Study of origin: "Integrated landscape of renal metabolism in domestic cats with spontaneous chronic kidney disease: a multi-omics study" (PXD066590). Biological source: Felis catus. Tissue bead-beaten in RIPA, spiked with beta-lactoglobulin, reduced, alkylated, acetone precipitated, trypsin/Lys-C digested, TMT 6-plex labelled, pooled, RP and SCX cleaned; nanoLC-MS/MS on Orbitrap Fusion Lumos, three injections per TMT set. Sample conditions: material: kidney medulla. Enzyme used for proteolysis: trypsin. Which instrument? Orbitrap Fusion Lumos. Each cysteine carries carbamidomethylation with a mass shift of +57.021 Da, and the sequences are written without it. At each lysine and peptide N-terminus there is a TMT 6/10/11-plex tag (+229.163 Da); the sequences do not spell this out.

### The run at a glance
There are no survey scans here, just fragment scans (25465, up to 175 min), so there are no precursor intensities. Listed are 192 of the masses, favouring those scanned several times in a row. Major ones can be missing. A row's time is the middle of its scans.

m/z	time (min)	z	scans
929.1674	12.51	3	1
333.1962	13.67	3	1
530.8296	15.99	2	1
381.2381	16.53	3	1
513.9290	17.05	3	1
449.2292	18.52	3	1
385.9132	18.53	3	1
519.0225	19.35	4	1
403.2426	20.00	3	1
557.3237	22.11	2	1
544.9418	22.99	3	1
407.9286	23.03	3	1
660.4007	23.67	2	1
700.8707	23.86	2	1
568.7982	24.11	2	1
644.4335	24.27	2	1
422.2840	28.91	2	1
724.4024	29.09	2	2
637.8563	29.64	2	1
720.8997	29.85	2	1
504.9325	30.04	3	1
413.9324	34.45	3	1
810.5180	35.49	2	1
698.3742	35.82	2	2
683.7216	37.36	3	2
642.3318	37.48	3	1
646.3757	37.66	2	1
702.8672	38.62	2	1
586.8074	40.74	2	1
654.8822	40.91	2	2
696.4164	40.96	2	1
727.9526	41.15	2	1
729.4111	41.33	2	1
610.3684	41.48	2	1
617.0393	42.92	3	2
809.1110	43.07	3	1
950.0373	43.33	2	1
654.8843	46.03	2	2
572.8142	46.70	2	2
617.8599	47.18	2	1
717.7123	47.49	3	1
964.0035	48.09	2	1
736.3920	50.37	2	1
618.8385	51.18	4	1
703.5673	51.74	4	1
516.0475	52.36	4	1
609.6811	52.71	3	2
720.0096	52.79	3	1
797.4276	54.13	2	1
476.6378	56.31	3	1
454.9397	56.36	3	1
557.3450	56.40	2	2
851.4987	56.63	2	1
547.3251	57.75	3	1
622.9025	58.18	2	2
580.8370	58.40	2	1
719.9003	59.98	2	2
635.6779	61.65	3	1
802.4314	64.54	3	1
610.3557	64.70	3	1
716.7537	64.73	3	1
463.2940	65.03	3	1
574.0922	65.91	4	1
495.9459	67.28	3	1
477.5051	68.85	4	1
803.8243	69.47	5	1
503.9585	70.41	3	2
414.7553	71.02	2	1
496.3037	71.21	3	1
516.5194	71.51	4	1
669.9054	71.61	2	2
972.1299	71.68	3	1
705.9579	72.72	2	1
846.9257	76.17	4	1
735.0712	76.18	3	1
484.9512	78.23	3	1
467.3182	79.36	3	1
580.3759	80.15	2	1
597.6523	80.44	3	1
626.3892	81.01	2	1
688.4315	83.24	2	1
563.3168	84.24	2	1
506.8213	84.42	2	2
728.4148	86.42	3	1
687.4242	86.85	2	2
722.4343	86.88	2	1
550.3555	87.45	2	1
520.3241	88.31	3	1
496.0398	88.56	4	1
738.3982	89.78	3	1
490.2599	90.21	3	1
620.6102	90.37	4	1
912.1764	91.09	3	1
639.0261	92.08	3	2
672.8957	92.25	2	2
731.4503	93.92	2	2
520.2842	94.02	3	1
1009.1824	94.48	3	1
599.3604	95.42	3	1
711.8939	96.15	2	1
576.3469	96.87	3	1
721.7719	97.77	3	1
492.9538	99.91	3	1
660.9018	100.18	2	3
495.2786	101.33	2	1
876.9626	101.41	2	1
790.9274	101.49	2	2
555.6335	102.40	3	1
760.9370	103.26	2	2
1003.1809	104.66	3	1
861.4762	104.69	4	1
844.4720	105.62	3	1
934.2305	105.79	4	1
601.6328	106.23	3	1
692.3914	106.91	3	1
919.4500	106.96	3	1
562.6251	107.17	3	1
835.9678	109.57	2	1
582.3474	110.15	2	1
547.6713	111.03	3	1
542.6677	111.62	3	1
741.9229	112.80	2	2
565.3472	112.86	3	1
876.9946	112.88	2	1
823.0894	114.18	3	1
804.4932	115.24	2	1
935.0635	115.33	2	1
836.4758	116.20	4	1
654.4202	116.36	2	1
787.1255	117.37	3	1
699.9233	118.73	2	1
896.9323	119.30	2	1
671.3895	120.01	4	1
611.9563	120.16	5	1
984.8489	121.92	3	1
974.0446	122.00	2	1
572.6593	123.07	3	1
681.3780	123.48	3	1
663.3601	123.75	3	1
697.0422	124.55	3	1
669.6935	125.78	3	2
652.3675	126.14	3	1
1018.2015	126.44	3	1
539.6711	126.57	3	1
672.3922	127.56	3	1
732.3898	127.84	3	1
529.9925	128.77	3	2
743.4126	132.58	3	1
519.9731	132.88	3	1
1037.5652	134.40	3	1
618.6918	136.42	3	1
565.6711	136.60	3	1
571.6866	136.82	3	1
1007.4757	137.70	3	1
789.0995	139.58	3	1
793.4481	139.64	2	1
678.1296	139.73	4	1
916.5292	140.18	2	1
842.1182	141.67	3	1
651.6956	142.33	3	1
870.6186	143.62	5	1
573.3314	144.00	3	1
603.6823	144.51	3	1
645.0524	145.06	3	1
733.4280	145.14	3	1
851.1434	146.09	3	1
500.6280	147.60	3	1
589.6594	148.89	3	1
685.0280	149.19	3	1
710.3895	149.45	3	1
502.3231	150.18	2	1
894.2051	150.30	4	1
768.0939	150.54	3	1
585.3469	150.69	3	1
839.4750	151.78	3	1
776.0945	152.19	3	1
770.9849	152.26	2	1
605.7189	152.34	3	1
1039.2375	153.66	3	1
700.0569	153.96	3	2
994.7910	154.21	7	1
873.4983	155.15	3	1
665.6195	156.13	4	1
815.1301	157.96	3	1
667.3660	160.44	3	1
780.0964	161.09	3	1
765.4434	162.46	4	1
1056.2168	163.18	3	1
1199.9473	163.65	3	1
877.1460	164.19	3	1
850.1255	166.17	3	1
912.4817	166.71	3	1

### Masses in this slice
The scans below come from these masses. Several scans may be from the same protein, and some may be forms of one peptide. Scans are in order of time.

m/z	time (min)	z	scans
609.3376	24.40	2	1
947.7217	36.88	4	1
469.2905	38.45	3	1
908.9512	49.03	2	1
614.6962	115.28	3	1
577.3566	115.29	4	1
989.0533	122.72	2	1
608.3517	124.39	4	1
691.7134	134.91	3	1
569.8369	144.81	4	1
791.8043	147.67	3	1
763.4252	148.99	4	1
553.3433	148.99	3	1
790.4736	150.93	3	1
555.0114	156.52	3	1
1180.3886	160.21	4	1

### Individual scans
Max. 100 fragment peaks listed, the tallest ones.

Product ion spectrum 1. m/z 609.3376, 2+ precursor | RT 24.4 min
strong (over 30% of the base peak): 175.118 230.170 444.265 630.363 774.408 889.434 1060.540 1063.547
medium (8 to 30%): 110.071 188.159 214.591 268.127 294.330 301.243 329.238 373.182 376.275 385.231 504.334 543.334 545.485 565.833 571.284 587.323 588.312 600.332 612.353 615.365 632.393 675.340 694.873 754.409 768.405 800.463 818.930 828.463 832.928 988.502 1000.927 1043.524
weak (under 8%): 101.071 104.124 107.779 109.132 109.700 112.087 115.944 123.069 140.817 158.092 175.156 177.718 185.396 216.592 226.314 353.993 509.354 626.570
Matches:
1. VDVSPTSQR - firm
From: Aconitate hydratase, mitochondrial (ACO2, A0ABI8ADN6)
Annotation: b2 at 444.265 | y7 at 774.408 | intact tag at 230.170 | b4 at 630.363 | y8 at 889.434 | y1 at 175.118 | a1 at 301.243 | b3 at 543.334 | y6 at 675.340 | b6 at 828.463 | b4-H2O at 612.353 | y5-NH3 at 571.284 | y5 at 588.312 | b1 at 329.238 | p-H2O++ at 600.332 | y3-NH3 at 373.182 | y1-NH3 at 158.092 | imm. R-NH3 at 112.087 | imm. Q at 101.071

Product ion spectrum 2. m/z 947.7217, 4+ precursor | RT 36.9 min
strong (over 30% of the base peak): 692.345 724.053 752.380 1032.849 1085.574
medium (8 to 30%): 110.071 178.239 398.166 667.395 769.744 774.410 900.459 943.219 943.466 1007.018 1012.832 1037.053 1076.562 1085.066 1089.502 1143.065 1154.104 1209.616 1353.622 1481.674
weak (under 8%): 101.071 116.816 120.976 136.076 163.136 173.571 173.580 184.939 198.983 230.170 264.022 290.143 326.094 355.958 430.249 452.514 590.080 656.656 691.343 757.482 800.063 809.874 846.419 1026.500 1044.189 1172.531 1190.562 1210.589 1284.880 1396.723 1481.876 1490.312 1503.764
Matches:
1. AEFDPGQDTYQHPPKDSSGQRVDVSPTSQR - good
From: Aconitate hydratase, mitochondrial (ACO2, A0ABI8ADN6)
Annotation: y18++ at 1085.574 | b4 at 692.345 | y26+++ at 1032.849 | y18+++ at 724.053 | y14++ at 752.380 | p-NH3++++ at 943.466 | y7 at 774.410 | imm. H at 110.071 | y19++ at 1154.104 | internal PPKD at 667.395 | p-H2O++++ at 943.219 | b16++ at 1143.065 | y17++ at 1037.053 | y22+++ at 900.459 | b11 at 1481.674 | b8 at 1089.502 | b10 at 1353.622 | y19+++ at 769.744 | y20-NH3++ at 1209.616 | internal DPGQ at 398.166 | intact tag at 230.170 | b9 at 1190.562 | b9-H2O at 1172.531 | b6 at 846.419 | b2 at 430.249 | y14 at 1503.764 | b12++ at 809.874 | imm. Y at 136.076 | imm. Q at 101.071

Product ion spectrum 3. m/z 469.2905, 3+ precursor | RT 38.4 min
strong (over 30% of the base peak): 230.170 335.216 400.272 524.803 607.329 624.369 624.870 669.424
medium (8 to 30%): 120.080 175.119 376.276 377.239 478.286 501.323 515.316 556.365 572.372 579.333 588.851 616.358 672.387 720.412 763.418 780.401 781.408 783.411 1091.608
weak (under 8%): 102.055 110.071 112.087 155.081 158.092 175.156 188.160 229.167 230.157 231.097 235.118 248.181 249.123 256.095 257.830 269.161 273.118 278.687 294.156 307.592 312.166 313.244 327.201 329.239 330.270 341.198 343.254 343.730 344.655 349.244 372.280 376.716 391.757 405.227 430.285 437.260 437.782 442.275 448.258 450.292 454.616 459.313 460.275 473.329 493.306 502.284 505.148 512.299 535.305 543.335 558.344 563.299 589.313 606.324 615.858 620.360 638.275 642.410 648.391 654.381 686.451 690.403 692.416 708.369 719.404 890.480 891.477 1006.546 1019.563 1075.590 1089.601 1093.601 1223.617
Matches:
1. FTELPGRK - good
From: NADH dehydrogenase [ubiquinone] 1 alpha subcomplex subunit 10, mitochondrial (NDUFA10, A0ABI7X5N5)
Annotation: intact tag at 230.170 | b3 at 607.329 | y5++ at 400.272 | y4-NH3 at 669.424 | y4-NH3++ at 335.216 | y1 at 376.276 | b4 at 720.412 | y3-NH3 at 572.372 | b2 at 478.286 | a3 at 579.333 | y7++ at 515.316 | imm. F at 120.080 | b1 at 377.239 | y4++ at 343.730 | a4 at 692.416 | y4 at 686.451 | y5-NH3++ at 391.757 | b3-H2O at 589.313 | imm. R-NH3 at 112.087 | imm. E at 102.055 | a1 at 349.244 | a2 at 450.292 | b2-H2O at 460.275

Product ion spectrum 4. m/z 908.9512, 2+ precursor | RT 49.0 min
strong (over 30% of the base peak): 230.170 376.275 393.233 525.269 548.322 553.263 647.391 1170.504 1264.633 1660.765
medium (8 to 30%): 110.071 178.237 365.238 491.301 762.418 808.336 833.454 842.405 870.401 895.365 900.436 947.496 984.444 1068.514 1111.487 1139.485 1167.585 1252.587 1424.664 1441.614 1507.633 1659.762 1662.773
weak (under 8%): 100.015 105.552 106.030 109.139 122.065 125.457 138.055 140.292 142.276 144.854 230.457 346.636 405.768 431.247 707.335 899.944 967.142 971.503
Matches:
1. YCPGYNADVGDK - firm
From: NADH dehydrogenase [ubiquinone] 1 alpha subcomplex subunit 10, mitochondrial (NDUFA10, A0ABI7X5N5)
Annotation: intact tag at 230.170 | y1 at 376.275 | b2 at 553.263 | y10 at 1264.633 | y4 at 647.391 | b1 at 393.233 | a2 at 525.269 | b8 at 1170.504 | y3 at 548.322 | y7 at 947.496 | a5 at 842.405 | y11 at 1424.664 | y6 at 833.454 | a1 at 365.238 | y5 at 762.418 | y9 at 1167.585 | b5 at 870.401 | b11 at 1441.614 | y2 at 491.301 | p-NH3++ at 900.436 | b6 at 984.444 | p-H2O++ at 899.944 | b4 at 707.335
Apparently also in the isolation window: SCESDSPFPVHPGTAECCTK/3 at m/z 908.75, with b5 at 808.336 | b6 at 895.365 | b8 at 1139.485 | y9 at 1252.587

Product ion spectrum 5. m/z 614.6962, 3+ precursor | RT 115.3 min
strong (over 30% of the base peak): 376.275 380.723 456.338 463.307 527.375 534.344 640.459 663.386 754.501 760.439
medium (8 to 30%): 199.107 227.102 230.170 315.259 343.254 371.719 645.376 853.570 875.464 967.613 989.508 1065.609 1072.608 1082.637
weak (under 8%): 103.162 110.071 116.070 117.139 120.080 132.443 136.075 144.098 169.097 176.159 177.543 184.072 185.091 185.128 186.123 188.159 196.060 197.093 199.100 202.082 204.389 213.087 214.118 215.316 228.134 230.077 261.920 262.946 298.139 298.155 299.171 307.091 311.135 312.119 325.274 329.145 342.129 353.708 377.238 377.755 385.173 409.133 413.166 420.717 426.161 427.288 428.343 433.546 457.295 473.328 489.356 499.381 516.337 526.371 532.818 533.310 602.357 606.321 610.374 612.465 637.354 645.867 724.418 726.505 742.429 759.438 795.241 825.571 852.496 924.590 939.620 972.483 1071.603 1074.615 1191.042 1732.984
Matches:
1. IIAINVNDPEASK - firm
From: inorganic diphosphatase (PPA2, A0ABI7ZF46)
Annotation: y5 at 760.439 | b5 at 754.501 | b3 at 527.375 | y3 at 534.344 | b4 at 640.459 | y2 at 463.307 | b2 at 456.338 | y4 at 663.386 | y1 at 376.275 | y5++ at 380.723 | b8 at 1082.637 | b1 at 343.254 | intact tag at 230.170 | internal PE at 227.102 | internal PE-CO at 199.107 | b6 at 853.570 | y4-H2O at 645.376 | b7 at 967.613 | a1 at 315.259 | y6 at 875.464 | y7 at 989.508 | b8-NH3 at 1065.609 | y5-H2O++ at 371.719 | internal PEA at 298.139 | internal NV at 214.118 | internal NV-CO at 186.123 | a3 at 499.381 | a4 at 612.465 | internal VND at 329.145 | internal DPE at 342.129 | a5 at 726.505 | internal DP-CO at 185.091 | y5-H2O at 742.429 | internal IN at 228.134 | internal ND at 230.077 | internal DP at 213.087 | y7-NH3 at 972.483 | y3-H2O at 516.337 | internal ND-CO at 202.082 | a2 at 428.343 | a6 at 825.571 | internal AIN at 299.171 | a7 at 939.620 | internal DPEA at 413.166 | internal PEAS at 385.173 | internal IA at 185.128

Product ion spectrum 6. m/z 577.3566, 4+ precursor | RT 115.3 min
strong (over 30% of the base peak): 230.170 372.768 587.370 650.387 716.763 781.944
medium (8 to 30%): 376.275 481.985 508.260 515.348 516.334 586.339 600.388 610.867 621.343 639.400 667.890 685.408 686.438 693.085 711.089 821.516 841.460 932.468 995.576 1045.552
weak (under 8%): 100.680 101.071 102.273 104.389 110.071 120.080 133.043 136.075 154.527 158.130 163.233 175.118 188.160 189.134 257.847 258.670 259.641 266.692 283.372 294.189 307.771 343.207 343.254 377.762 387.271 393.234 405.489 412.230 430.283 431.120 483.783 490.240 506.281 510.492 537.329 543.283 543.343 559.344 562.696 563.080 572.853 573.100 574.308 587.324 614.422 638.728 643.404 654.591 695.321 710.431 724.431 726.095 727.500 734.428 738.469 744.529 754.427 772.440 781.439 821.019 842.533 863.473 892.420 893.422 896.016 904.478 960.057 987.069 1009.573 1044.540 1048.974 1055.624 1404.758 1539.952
Matches:
1. YDLLEKNIDIVRK - firm
From: Aconitate hydratase, mitochondrial (ACO2, A0ABI8ADN6)
Annotation: b9++ at 781.944 | y4++ at 372.768 | intact tag at 230.170 | b2 at 508.260 | y1 at 376.275 | y11+++ at 600.388 | b3 at 621.343 | b7++ at 667.890 | y2-NH3 at 515.348 | y8+++ at 481.985 | b6++ at 610.867 | b5 at 863.473 | y12+++ at 638.728 | y3-NH3 at 614.422 | imm. Y at 136.075 | p-NH3++++ at 573.100 | b8++ at 724.431 | y5-NH3 at 842.533 | y5++ at 430.283 | p-H2O++++ at 572.853 | b4 at 734.428 | b1 at 393.234 | y4-NH3 at 727.500 | y10+++ at 562.696 | y4 at 744.529 | y2++ at 266.692

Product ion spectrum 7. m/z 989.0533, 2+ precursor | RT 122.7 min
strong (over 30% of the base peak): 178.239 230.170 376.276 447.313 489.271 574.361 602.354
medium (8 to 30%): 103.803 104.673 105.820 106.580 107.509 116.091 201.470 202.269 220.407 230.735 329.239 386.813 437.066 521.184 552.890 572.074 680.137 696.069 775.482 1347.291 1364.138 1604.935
Matches: no confident match

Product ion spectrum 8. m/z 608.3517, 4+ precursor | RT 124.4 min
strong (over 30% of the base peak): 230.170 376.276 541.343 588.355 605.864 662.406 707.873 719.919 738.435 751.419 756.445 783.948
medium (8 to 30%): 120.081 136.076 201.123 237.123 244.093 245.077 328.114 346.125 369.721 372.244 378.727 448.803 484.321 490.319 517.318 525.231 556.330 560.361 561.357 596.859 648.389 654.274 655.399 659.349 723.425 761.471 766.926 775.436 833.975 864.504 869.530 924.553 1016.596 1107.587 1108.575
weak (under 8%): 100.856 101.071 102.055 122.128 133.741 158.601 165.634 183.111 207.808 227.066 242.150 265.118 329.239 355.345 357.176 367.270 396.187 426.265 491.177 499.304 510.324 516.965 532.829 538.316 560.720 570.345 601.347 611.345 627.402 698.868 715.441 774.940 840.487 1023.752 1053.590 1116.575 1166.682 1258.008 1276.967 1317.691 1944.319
Matches:
1. VTSAYLQDIENAYKK - firm
From: NADH dehydrogenase [ubiquinone] 1 alpha subcomplex subunit 10, mitochondrial (NDUFA10, A0ABI7X5N5)
Annotation: b5 at 751.419 | b4 at 588.355 | y5++ at 541.343 | y6++ at 605.864 | y8++ at 719.919 | y7++ at 662.406 | intact tag at 230.170 | y9++ at 783.948 | y1 at 376.276 | b6 at 864.504 | imm. Y at 136.076 | y9-NH3++ at 775.436 | y3++ at 448.803 | y4++ at 484.321 | b8 at 1107.587 | b3 at 517.318 | a5 at 723.425 | internal QD at 244.093 | a4 at 560.361 | y6-H2O++ at 596.859 | y9-H2O++ at 774.940 | y2++ at 367.270 | b4-H2O at 570.345 | b1 at 329.239 | y10++ at 840.487 | internal LQD at 357.176 | y5-NH3++ at 532.829 | b3-H2O at 499.304 | imm. Q at 101.071 | internal LQ at 242.150 | imm. E at 102.055

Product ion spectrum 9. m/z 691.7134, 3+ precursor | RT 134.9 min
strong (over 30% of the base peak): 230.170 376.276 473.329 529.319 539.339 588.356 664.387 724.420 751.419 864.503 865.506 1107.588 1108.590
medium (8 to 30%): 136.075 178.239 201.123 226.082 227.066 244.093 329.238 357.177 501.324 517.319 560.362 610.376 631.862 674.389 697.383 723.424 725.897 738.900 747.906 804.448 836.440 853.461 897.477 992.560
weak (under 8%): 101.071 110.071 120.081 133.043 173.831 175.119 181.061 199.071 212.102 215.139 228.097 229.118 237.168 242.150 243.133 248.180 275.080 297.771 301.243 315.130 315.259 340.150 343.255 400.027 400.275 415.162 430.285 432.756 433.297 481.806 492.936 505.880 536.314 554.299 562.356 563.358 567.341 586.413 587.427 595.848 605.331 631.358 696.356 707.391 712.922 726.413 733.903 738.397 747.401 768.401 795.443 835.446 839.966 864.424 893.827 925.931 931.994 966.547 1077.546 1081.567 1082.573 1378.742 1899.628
Compared with scan 8, this peptide measures about 357.26 Da lighter. Recurring here: that scan's b1, b3, b4, b5, b6, b8 and y1.
Matches:
1. VTSAYLQDIENAYK - firm
From: NADH dehydrogenase [ubiquinone] 1 alpha subcomplex subunit 10, mitochondrial (NDUFA10, A0ABI7X5N5)
Annotation: b5 at 751.419 | y1 at 376.276 | b4 at 588.356 | y2 at 539.339 | intact tag at 230.170 | b8 M+1 at 1108.590 | b8 at 1107.588 | y4 at 724.420 | b6 M+1 at 865.506 | b6 at 864.503 | y5 at 853.461 | imm. Y at 136.075 | y3 at 610.376 | internal LQD at 357.177 | a5 at 723.424 | b3 at 517.319 | b7 at 992.560 | a4 at 560.362 | y5-NH3 at 836.440 | b1 at 329.238 | y4-NH3 at 707.391 | imm. Q at 101.071 | y5-H2O at 835.446 | b2 at 430.285 | y6 at 966.547 | y7 at 1081.567 | a1 at 301.243 | internal ENA at 315.130

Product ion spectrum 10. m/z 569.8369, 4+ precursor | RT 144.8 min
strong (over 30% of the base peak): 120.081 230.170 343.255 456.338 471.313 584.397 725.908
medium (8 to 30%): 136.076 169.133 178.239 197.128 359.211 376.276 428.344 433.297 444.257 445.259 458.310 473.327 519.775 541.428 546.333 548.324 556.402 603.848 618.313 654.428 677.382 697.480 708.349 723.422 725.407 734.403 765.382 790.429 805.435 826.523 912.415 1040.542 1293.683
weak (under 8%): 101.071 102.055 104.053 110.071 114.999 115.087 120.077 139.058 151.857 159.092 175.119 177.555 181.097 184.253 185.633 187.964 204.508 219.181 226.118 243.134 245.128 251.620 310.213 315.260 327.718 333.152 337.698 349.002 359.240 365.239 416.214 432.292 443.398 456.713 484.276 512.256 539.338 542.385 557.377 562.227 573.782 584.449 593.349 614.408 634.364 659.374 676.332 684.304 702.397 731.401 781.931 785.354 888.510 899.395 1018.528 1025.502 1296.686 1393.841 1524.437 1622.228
Matches:
1. LQLLEPFDKWDGK - firm
From: Aconitate hydratase, mitochondrial (ACO2, A0ABI8ADN6)
Annotation: b3 at 584.397 | y8++ at 725.908 | b2 at 471.313 | b1 at 343.255 | intact tag at 230.170 | imm. F at 120.081 | y2 at 433.297 | b4 at 697.480 | b5 at 826.523 | y1 at 376.276 | y5++ at 546.333 | y7++ at 677.382 | y6++ at 603.848 | y4 at 734.403 | y3 at 548.324 | a3 at 556.402 | y9++ at 790.429 | a1 at 315.260 | internal DKW at 659.374 | y8+++ at 484.276 | imm. E at 102.055 | imm. W at 159.092 | imm. Q at 101.071

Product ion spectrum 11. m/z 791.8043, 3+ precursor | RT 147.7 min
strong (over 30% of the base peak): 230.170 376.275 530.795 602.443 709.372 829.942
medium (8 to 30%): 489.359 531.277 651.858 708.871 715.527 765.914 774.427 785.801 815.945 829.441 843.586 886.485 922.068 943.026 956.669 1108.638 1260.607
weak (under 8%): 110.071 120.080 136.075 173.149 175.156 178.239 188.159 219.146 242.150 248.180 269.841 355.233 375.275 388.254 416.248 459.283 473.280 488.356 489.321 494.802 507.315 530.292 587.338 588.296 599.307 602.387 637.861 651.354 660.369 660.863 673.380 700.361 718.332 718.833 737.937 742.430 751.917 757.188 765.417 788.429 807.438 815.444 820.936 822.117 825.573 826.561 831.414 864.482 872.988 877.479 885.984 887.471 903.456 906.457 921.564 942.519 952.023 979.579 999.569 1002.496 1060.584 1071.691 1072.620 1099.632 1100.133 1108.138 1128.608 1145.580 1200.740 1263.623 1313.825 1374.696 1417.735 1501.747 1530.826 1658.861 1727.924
Matches:
1. WDGKDLEDLQILIK - firm
From: Aconitate hydratase, mitochondrial (ACO2, A0ABI8ADN6)
Annotation: b8++ at 709.372 | b10++ at 829.942 | b5++ at 530.795 | y3 at 602.443 | y1 at 376.275 | intact tag at 230.170 | y2 at 489.359 | b11++ at 886.485 | b9++ at 765.914 | b2 at 531.277 | y4 at 715.527 | y6 at 956.669 | y12++ at 922.068 | b12++ at 943.026 | b7++ at 651.858 | y5 at 843.586 | p-H2O+++ at 785.801 | b6++ at 587.338 | y13++ at 979.579 | y9 at 1313.825 | b8 at 1417.735 | b10-H2O++ at 820.936 | y8 at 1200.740 | b13++ at 999.569 | y5-NH3 at 826.561 | b1 at 416.248 | internal LQ at 242.150 | internal LQI at 355.233 | b4++ at 473.280 | b5 at 1060.584 | y7 at 1071.691 | a1 at 388.254 | b9 at 1530.826 | b11-H2O++ at 877.479 | b8-H2O++ at 700.361 | b3 at 588.296

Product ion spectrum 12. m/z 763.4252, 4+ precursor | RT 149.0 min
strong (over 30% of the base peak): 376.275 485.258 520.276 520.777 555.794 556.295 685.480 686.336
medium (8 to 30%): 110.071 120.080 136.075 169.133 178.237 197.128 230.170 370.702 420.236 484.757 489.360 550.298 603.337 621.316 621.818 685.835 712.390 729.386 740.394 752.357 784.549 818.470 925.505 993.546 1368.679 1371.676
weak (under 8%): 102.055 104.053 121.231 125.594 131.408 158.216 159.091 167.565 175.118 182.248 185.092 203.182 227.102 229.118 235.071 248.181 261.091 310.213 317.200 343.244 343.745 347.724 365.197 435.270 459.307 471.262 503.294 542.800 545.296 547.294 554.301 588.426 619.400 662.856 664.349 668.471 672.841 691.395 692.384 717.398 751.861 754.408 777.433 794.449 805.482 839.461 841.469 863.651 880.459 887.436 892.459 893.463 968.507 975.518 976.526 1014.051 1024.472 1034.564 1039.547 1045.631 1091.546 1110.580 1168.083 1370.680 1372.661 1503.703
Matches:
1. VTASEYLPPHVVIYIDVPVPEIQSR - good
From: NADH dehydrogenase [ubiquinone] 1 alpha subcomplex subunit 10, mitochondrial (NDUFA10, A0ABI7X5N5)
Annotation: intact tag at 230.170 | y6 at 729.386 | y8 at 925.505 | imm. H at 110.071 | b11++ at 712.390 | b13++ at 818.470 | b7 at 993.546 | imm. Y at 136.075 | y1 at 175.118 | b10++ at 662.856 | b16++ at 1014.051 | b6 at 880.459 | b5 at 717.398 | y6++ at 365.197 | y4 at 503.294 | imm. E at 102.055

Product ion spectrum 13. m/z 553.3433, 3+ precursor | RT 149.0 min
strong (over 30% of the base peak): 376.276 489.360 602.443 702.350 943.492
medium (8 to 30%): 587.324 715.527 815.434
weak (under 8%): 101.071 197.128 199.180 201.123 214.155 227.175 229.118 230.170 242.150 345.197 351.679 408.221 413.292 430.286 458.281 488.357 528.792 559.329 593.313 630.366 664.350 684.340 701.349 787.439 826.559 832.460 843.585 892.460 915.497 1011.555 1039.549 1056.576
Compared with scan 11, the neutral mass is about 715.38 Da lighter. Recurring here: that scan's y1, y2, y3, y4 and y5. Moved by the same mass: that scan's b5 to 345.197 (b1 here), b8 to 702.350 (b4 here), b9 to 815.434 (b5 here).
Matches:
1. DLEDLQILIK - firm
From: Aconitate hydratase, mitochondrial (ACO2, A0ABI8ADN6)
Annotation: b4 at 702.350 | y2 at 489.360 | b6 at 943.492 | y1 at 376.276 | y3 at 602.443 | b5 at 815.434 | y4 at 715.527 | b3 at 587.324 | a6 at 915.497 | intact tag at 230.170 | b7 at 1056.576 | b2 at 458.281 | imm. Q at 101.071 | internal IL-CO at 199.180 | b1 at 345.197 | internal LQ at 242.150 | a5 at 787.439 | internal IL at 227.175 | internal DL-CO at 201.123 | b4-H2O at 684.340 | y5-NH3 at 826.559 | internal DL at 229.118 | y5 at 843.585 | a3 at 559.329 | a2 at 430.286 | internal LQ-CO at 214.155 | b7-NH3 at 1039.549

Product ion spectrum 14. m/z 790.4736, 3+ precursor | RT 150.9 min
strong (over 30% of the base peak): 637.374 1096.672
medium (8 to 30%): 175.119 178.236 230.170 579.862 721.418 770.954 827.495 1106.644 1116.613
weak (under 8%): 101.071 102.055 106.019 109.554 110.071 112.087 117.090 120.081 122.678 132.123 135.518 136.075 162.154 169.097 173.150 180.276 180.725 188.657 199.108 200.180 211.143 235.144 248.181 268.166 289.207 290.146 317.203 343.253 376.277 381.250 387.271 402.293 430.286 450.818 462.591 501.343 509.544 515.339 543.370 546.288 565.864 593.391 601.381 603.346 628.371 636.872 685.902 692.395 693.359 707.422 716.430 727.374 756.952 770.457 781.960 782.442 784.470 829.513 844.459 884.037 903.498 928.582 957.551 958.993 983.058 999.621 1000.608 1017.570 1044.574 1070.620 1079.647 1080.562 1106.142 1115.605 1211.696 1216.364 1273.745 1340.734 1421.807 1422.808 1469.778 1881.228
Matches:
1. SLLKEEDPAVLISEVLR - firm
From: Mitochondrial fission regulator (MTFR1L, A0ABI8APG3)
Annotation: b7++ at 637.374 | y10 at 1096.672 | b10++ at 770.954 | intact tag at 230.170 | b9++ at 721.418 | y1 at 175.119 | b11++ at 827.495 | b6++ at 579.862 | y7 at 829.513 | b8++ at 685.902 | b5++ at 515.339 | y6 at 716.430 | b3 at 543.370 | b1 at 317.203 | y5 at 603.346 | b2 at 430.286 | y8 at 928.582 | y3 at 387.271 | p-H2O+++ at 784.470 | b4++ at 450.818 | y12 at 1340.734 | b7-H2O++ at 628.371 | y13 at 1469.778 | internal PAV at 268.166 | y11 at 1211.696 | internal PAVL at 381.250 | b7 at 1273.745 | a2 at 402.293 | y9 at 999.621 | b12++ at 884.037 | y10-NH3 at 1079.647 | internal PA at 169.097 | imm. E at 102.055 | a1 at 289.207 | imm. R-NH3 at 112.087

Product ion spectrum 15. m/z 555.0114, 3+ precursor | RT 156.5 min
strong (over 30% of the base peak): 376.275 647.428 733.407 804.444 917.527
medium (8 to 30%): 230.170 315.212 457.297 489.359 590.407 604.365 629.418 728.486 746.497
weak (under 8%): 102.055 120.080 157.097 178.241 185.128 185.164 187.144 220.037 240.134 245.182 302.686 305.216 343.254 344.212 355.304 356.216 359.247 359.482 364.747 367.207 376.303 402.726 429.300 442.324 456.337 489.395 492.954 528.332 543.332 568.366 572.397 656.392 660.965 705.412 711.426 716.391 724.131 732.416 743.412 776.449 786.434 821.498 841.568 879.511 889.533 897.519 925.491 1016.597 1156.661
Matches:
1. NLFEALVGTLK - firm
From: Costars family protein ABRACL (ABRACL, A0ABI7X2B7)
Annotation: b5 at 804.444 | y4 at 647.428 | b4 at 733.407 | b6 at 917.527 | y1 at 376.275 | y4-H2O at 629.418 | y2 at 489.359 | b2 at 457.297 | b3 at 604.365 | y5 at 746.497 | y3 at 590.407 | y4-H2O++ at 315.212 | y5-H2O at 728.486 | intact tag at 230.170 | imm. F at 120.080 | a6 at 889.533 | b1 at 344.212 | a5 at 776.449 | a4 at 705.412 | y5-H2O++ at 364.747 | b7 at 1016.597 | imm. E at 102.055 | a2 at 429.300 | y6-H2O at 841.568 | b9-H2O at 1156.661 | y2++ at 245.182 | b5-H2O at 786.434 | y3-H2O at 572.397 | y1-NH3 at 359.247 | internal AL at 185.128 | internal VG at 157.097

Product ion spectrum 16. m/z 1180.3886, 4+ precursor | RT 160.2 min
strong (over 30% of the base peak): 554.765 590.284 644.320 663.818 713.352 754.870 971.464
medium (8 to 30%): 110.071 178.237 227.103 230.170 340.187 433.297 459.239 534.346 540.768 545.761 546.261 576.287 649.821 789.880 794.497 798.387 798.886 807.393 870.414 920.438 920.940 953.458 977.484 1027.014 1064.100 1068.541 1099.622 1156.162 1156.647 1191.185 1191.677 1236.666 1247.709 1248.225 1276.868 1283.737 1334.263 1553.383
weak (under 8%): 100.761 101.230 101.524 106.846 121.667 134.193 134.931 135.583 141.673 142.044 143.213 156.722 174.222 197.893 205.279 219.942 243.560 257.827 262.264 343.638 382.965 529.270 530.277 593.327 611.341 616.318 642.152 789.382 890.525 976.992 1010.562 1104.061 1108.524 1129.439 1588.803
Matches:
1. NDANPETHAFVTSPEIVTALAIAGTLKFN(deam)PETDFLTGK - good
2. NDANPETHAFVTSPEIVTALAIAGTLKFNPETDFLTGK at M+1 - speculative
Deamidation and a 13C precursor both add about 1 Da.
From: Aconitate hydratase, mitochondrial (ACO2, A0ABI8ADN6)
Annotation (top candidate): b9++ at 590.284 | b10++ at 663.818 | b4 at 644.320 | b8++ at 554.765 | b7 at 971.464 | b11++ at 713.352 | b12-H2O++ at 754.870 | imm. H at 110.071 | y18++ at 1191.677 | b6 at 870.414 | b15++ M+1 at 920.940 | intact tag at 230.170 | y5 at 794.497 | b8-H2O++ M+1 at 546.261 | b8-H2O++ at 545.761 | y9 at 1236.666 | y16++ at 1099.622 | b2 at 459.239 | y21++ at 1334.263 | y17++ at 1156.162 | y19++ at 1248.225 | y25++ at 1553.383 | y3 at 534.346 | b15++ at 920.438 | b13++ at 807.393 | b13-NH3++ at 798.886 | b7-H2O at 953.458 | y15++ at 1064.100 | internal PE at 227.103 | b18-NH3++ at 1068.541 | internal PEI at 340.187 | y2 at 433.297 | b13-H2O++ at 798.387 | y20++ at 1283.737 | y7 at 1010.562 | b3 at 530.277 | b8 at 1108.524 | b19-NH3++ at 1104.061 | b16++ at 976.992 | internal PEIVTA at 611.341

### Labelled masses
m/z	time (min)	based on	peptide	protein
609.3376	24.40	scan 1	VDVSPTSQR	ACO2
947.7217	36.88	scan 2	AEFDPGQDTYQHPPKDSSGQRVDVSPTSQR	ACO2
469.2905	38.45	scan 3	FTELPGRK	NDUFA10
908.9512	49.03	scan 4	YCPGYNADVGDK	NDUFA10
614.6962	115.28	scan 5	IIAINVNDPEASK	PPA2
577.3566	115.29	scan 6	YDLLEKNIDIVRK	ACO2
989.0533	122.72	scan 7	unknown	-
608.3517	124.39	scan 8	VTSAYLQDIENAYKK	NDUFA10
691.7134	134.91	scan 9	VTSAYLQDIENAYK	NDUFA10
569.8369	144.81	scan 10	LQLLEPFDKWDGK	ACO2
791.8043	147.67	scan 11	WDGKDLEDLQILIK	ACO2
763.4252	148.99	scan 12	VTASEYLPPHVVIYIDVPVPEIQSR	NDUFA10
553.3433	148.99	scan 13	DLEDLQILIK	ACO2
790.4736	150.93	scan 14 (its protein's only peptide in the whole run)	SLLKEEDPAVLISEVLR	MTFR1L (rests on one peptide)
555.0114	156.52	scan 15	NLFEALVGTLK	ABRACL
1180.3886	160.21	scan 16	NDANPETHAFVTSPEIVTALAIAGTLKFN(deam)PETDFLTGK	ACO2

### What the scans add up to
- Scans 1, 2, 6, 10, 11, 13 and 16: 7 peptides of Aconitate hydratase, mitochondrial (ACO2, A0ABI8ADN6). These scans cover residues 52-64, 487-524 and 542-594 of its 788 residues.
- Scans 3, 4, 8, 9 and 12: 5 peptides of NADH dehydrogenase [ubiquinone] 1 alpha subcomplex subunit 10, mitochondrial (NDUFA10, A0ABI7X5N5). These scans cover residues 193-217, 229-243 and 431-450 of its 455 residues.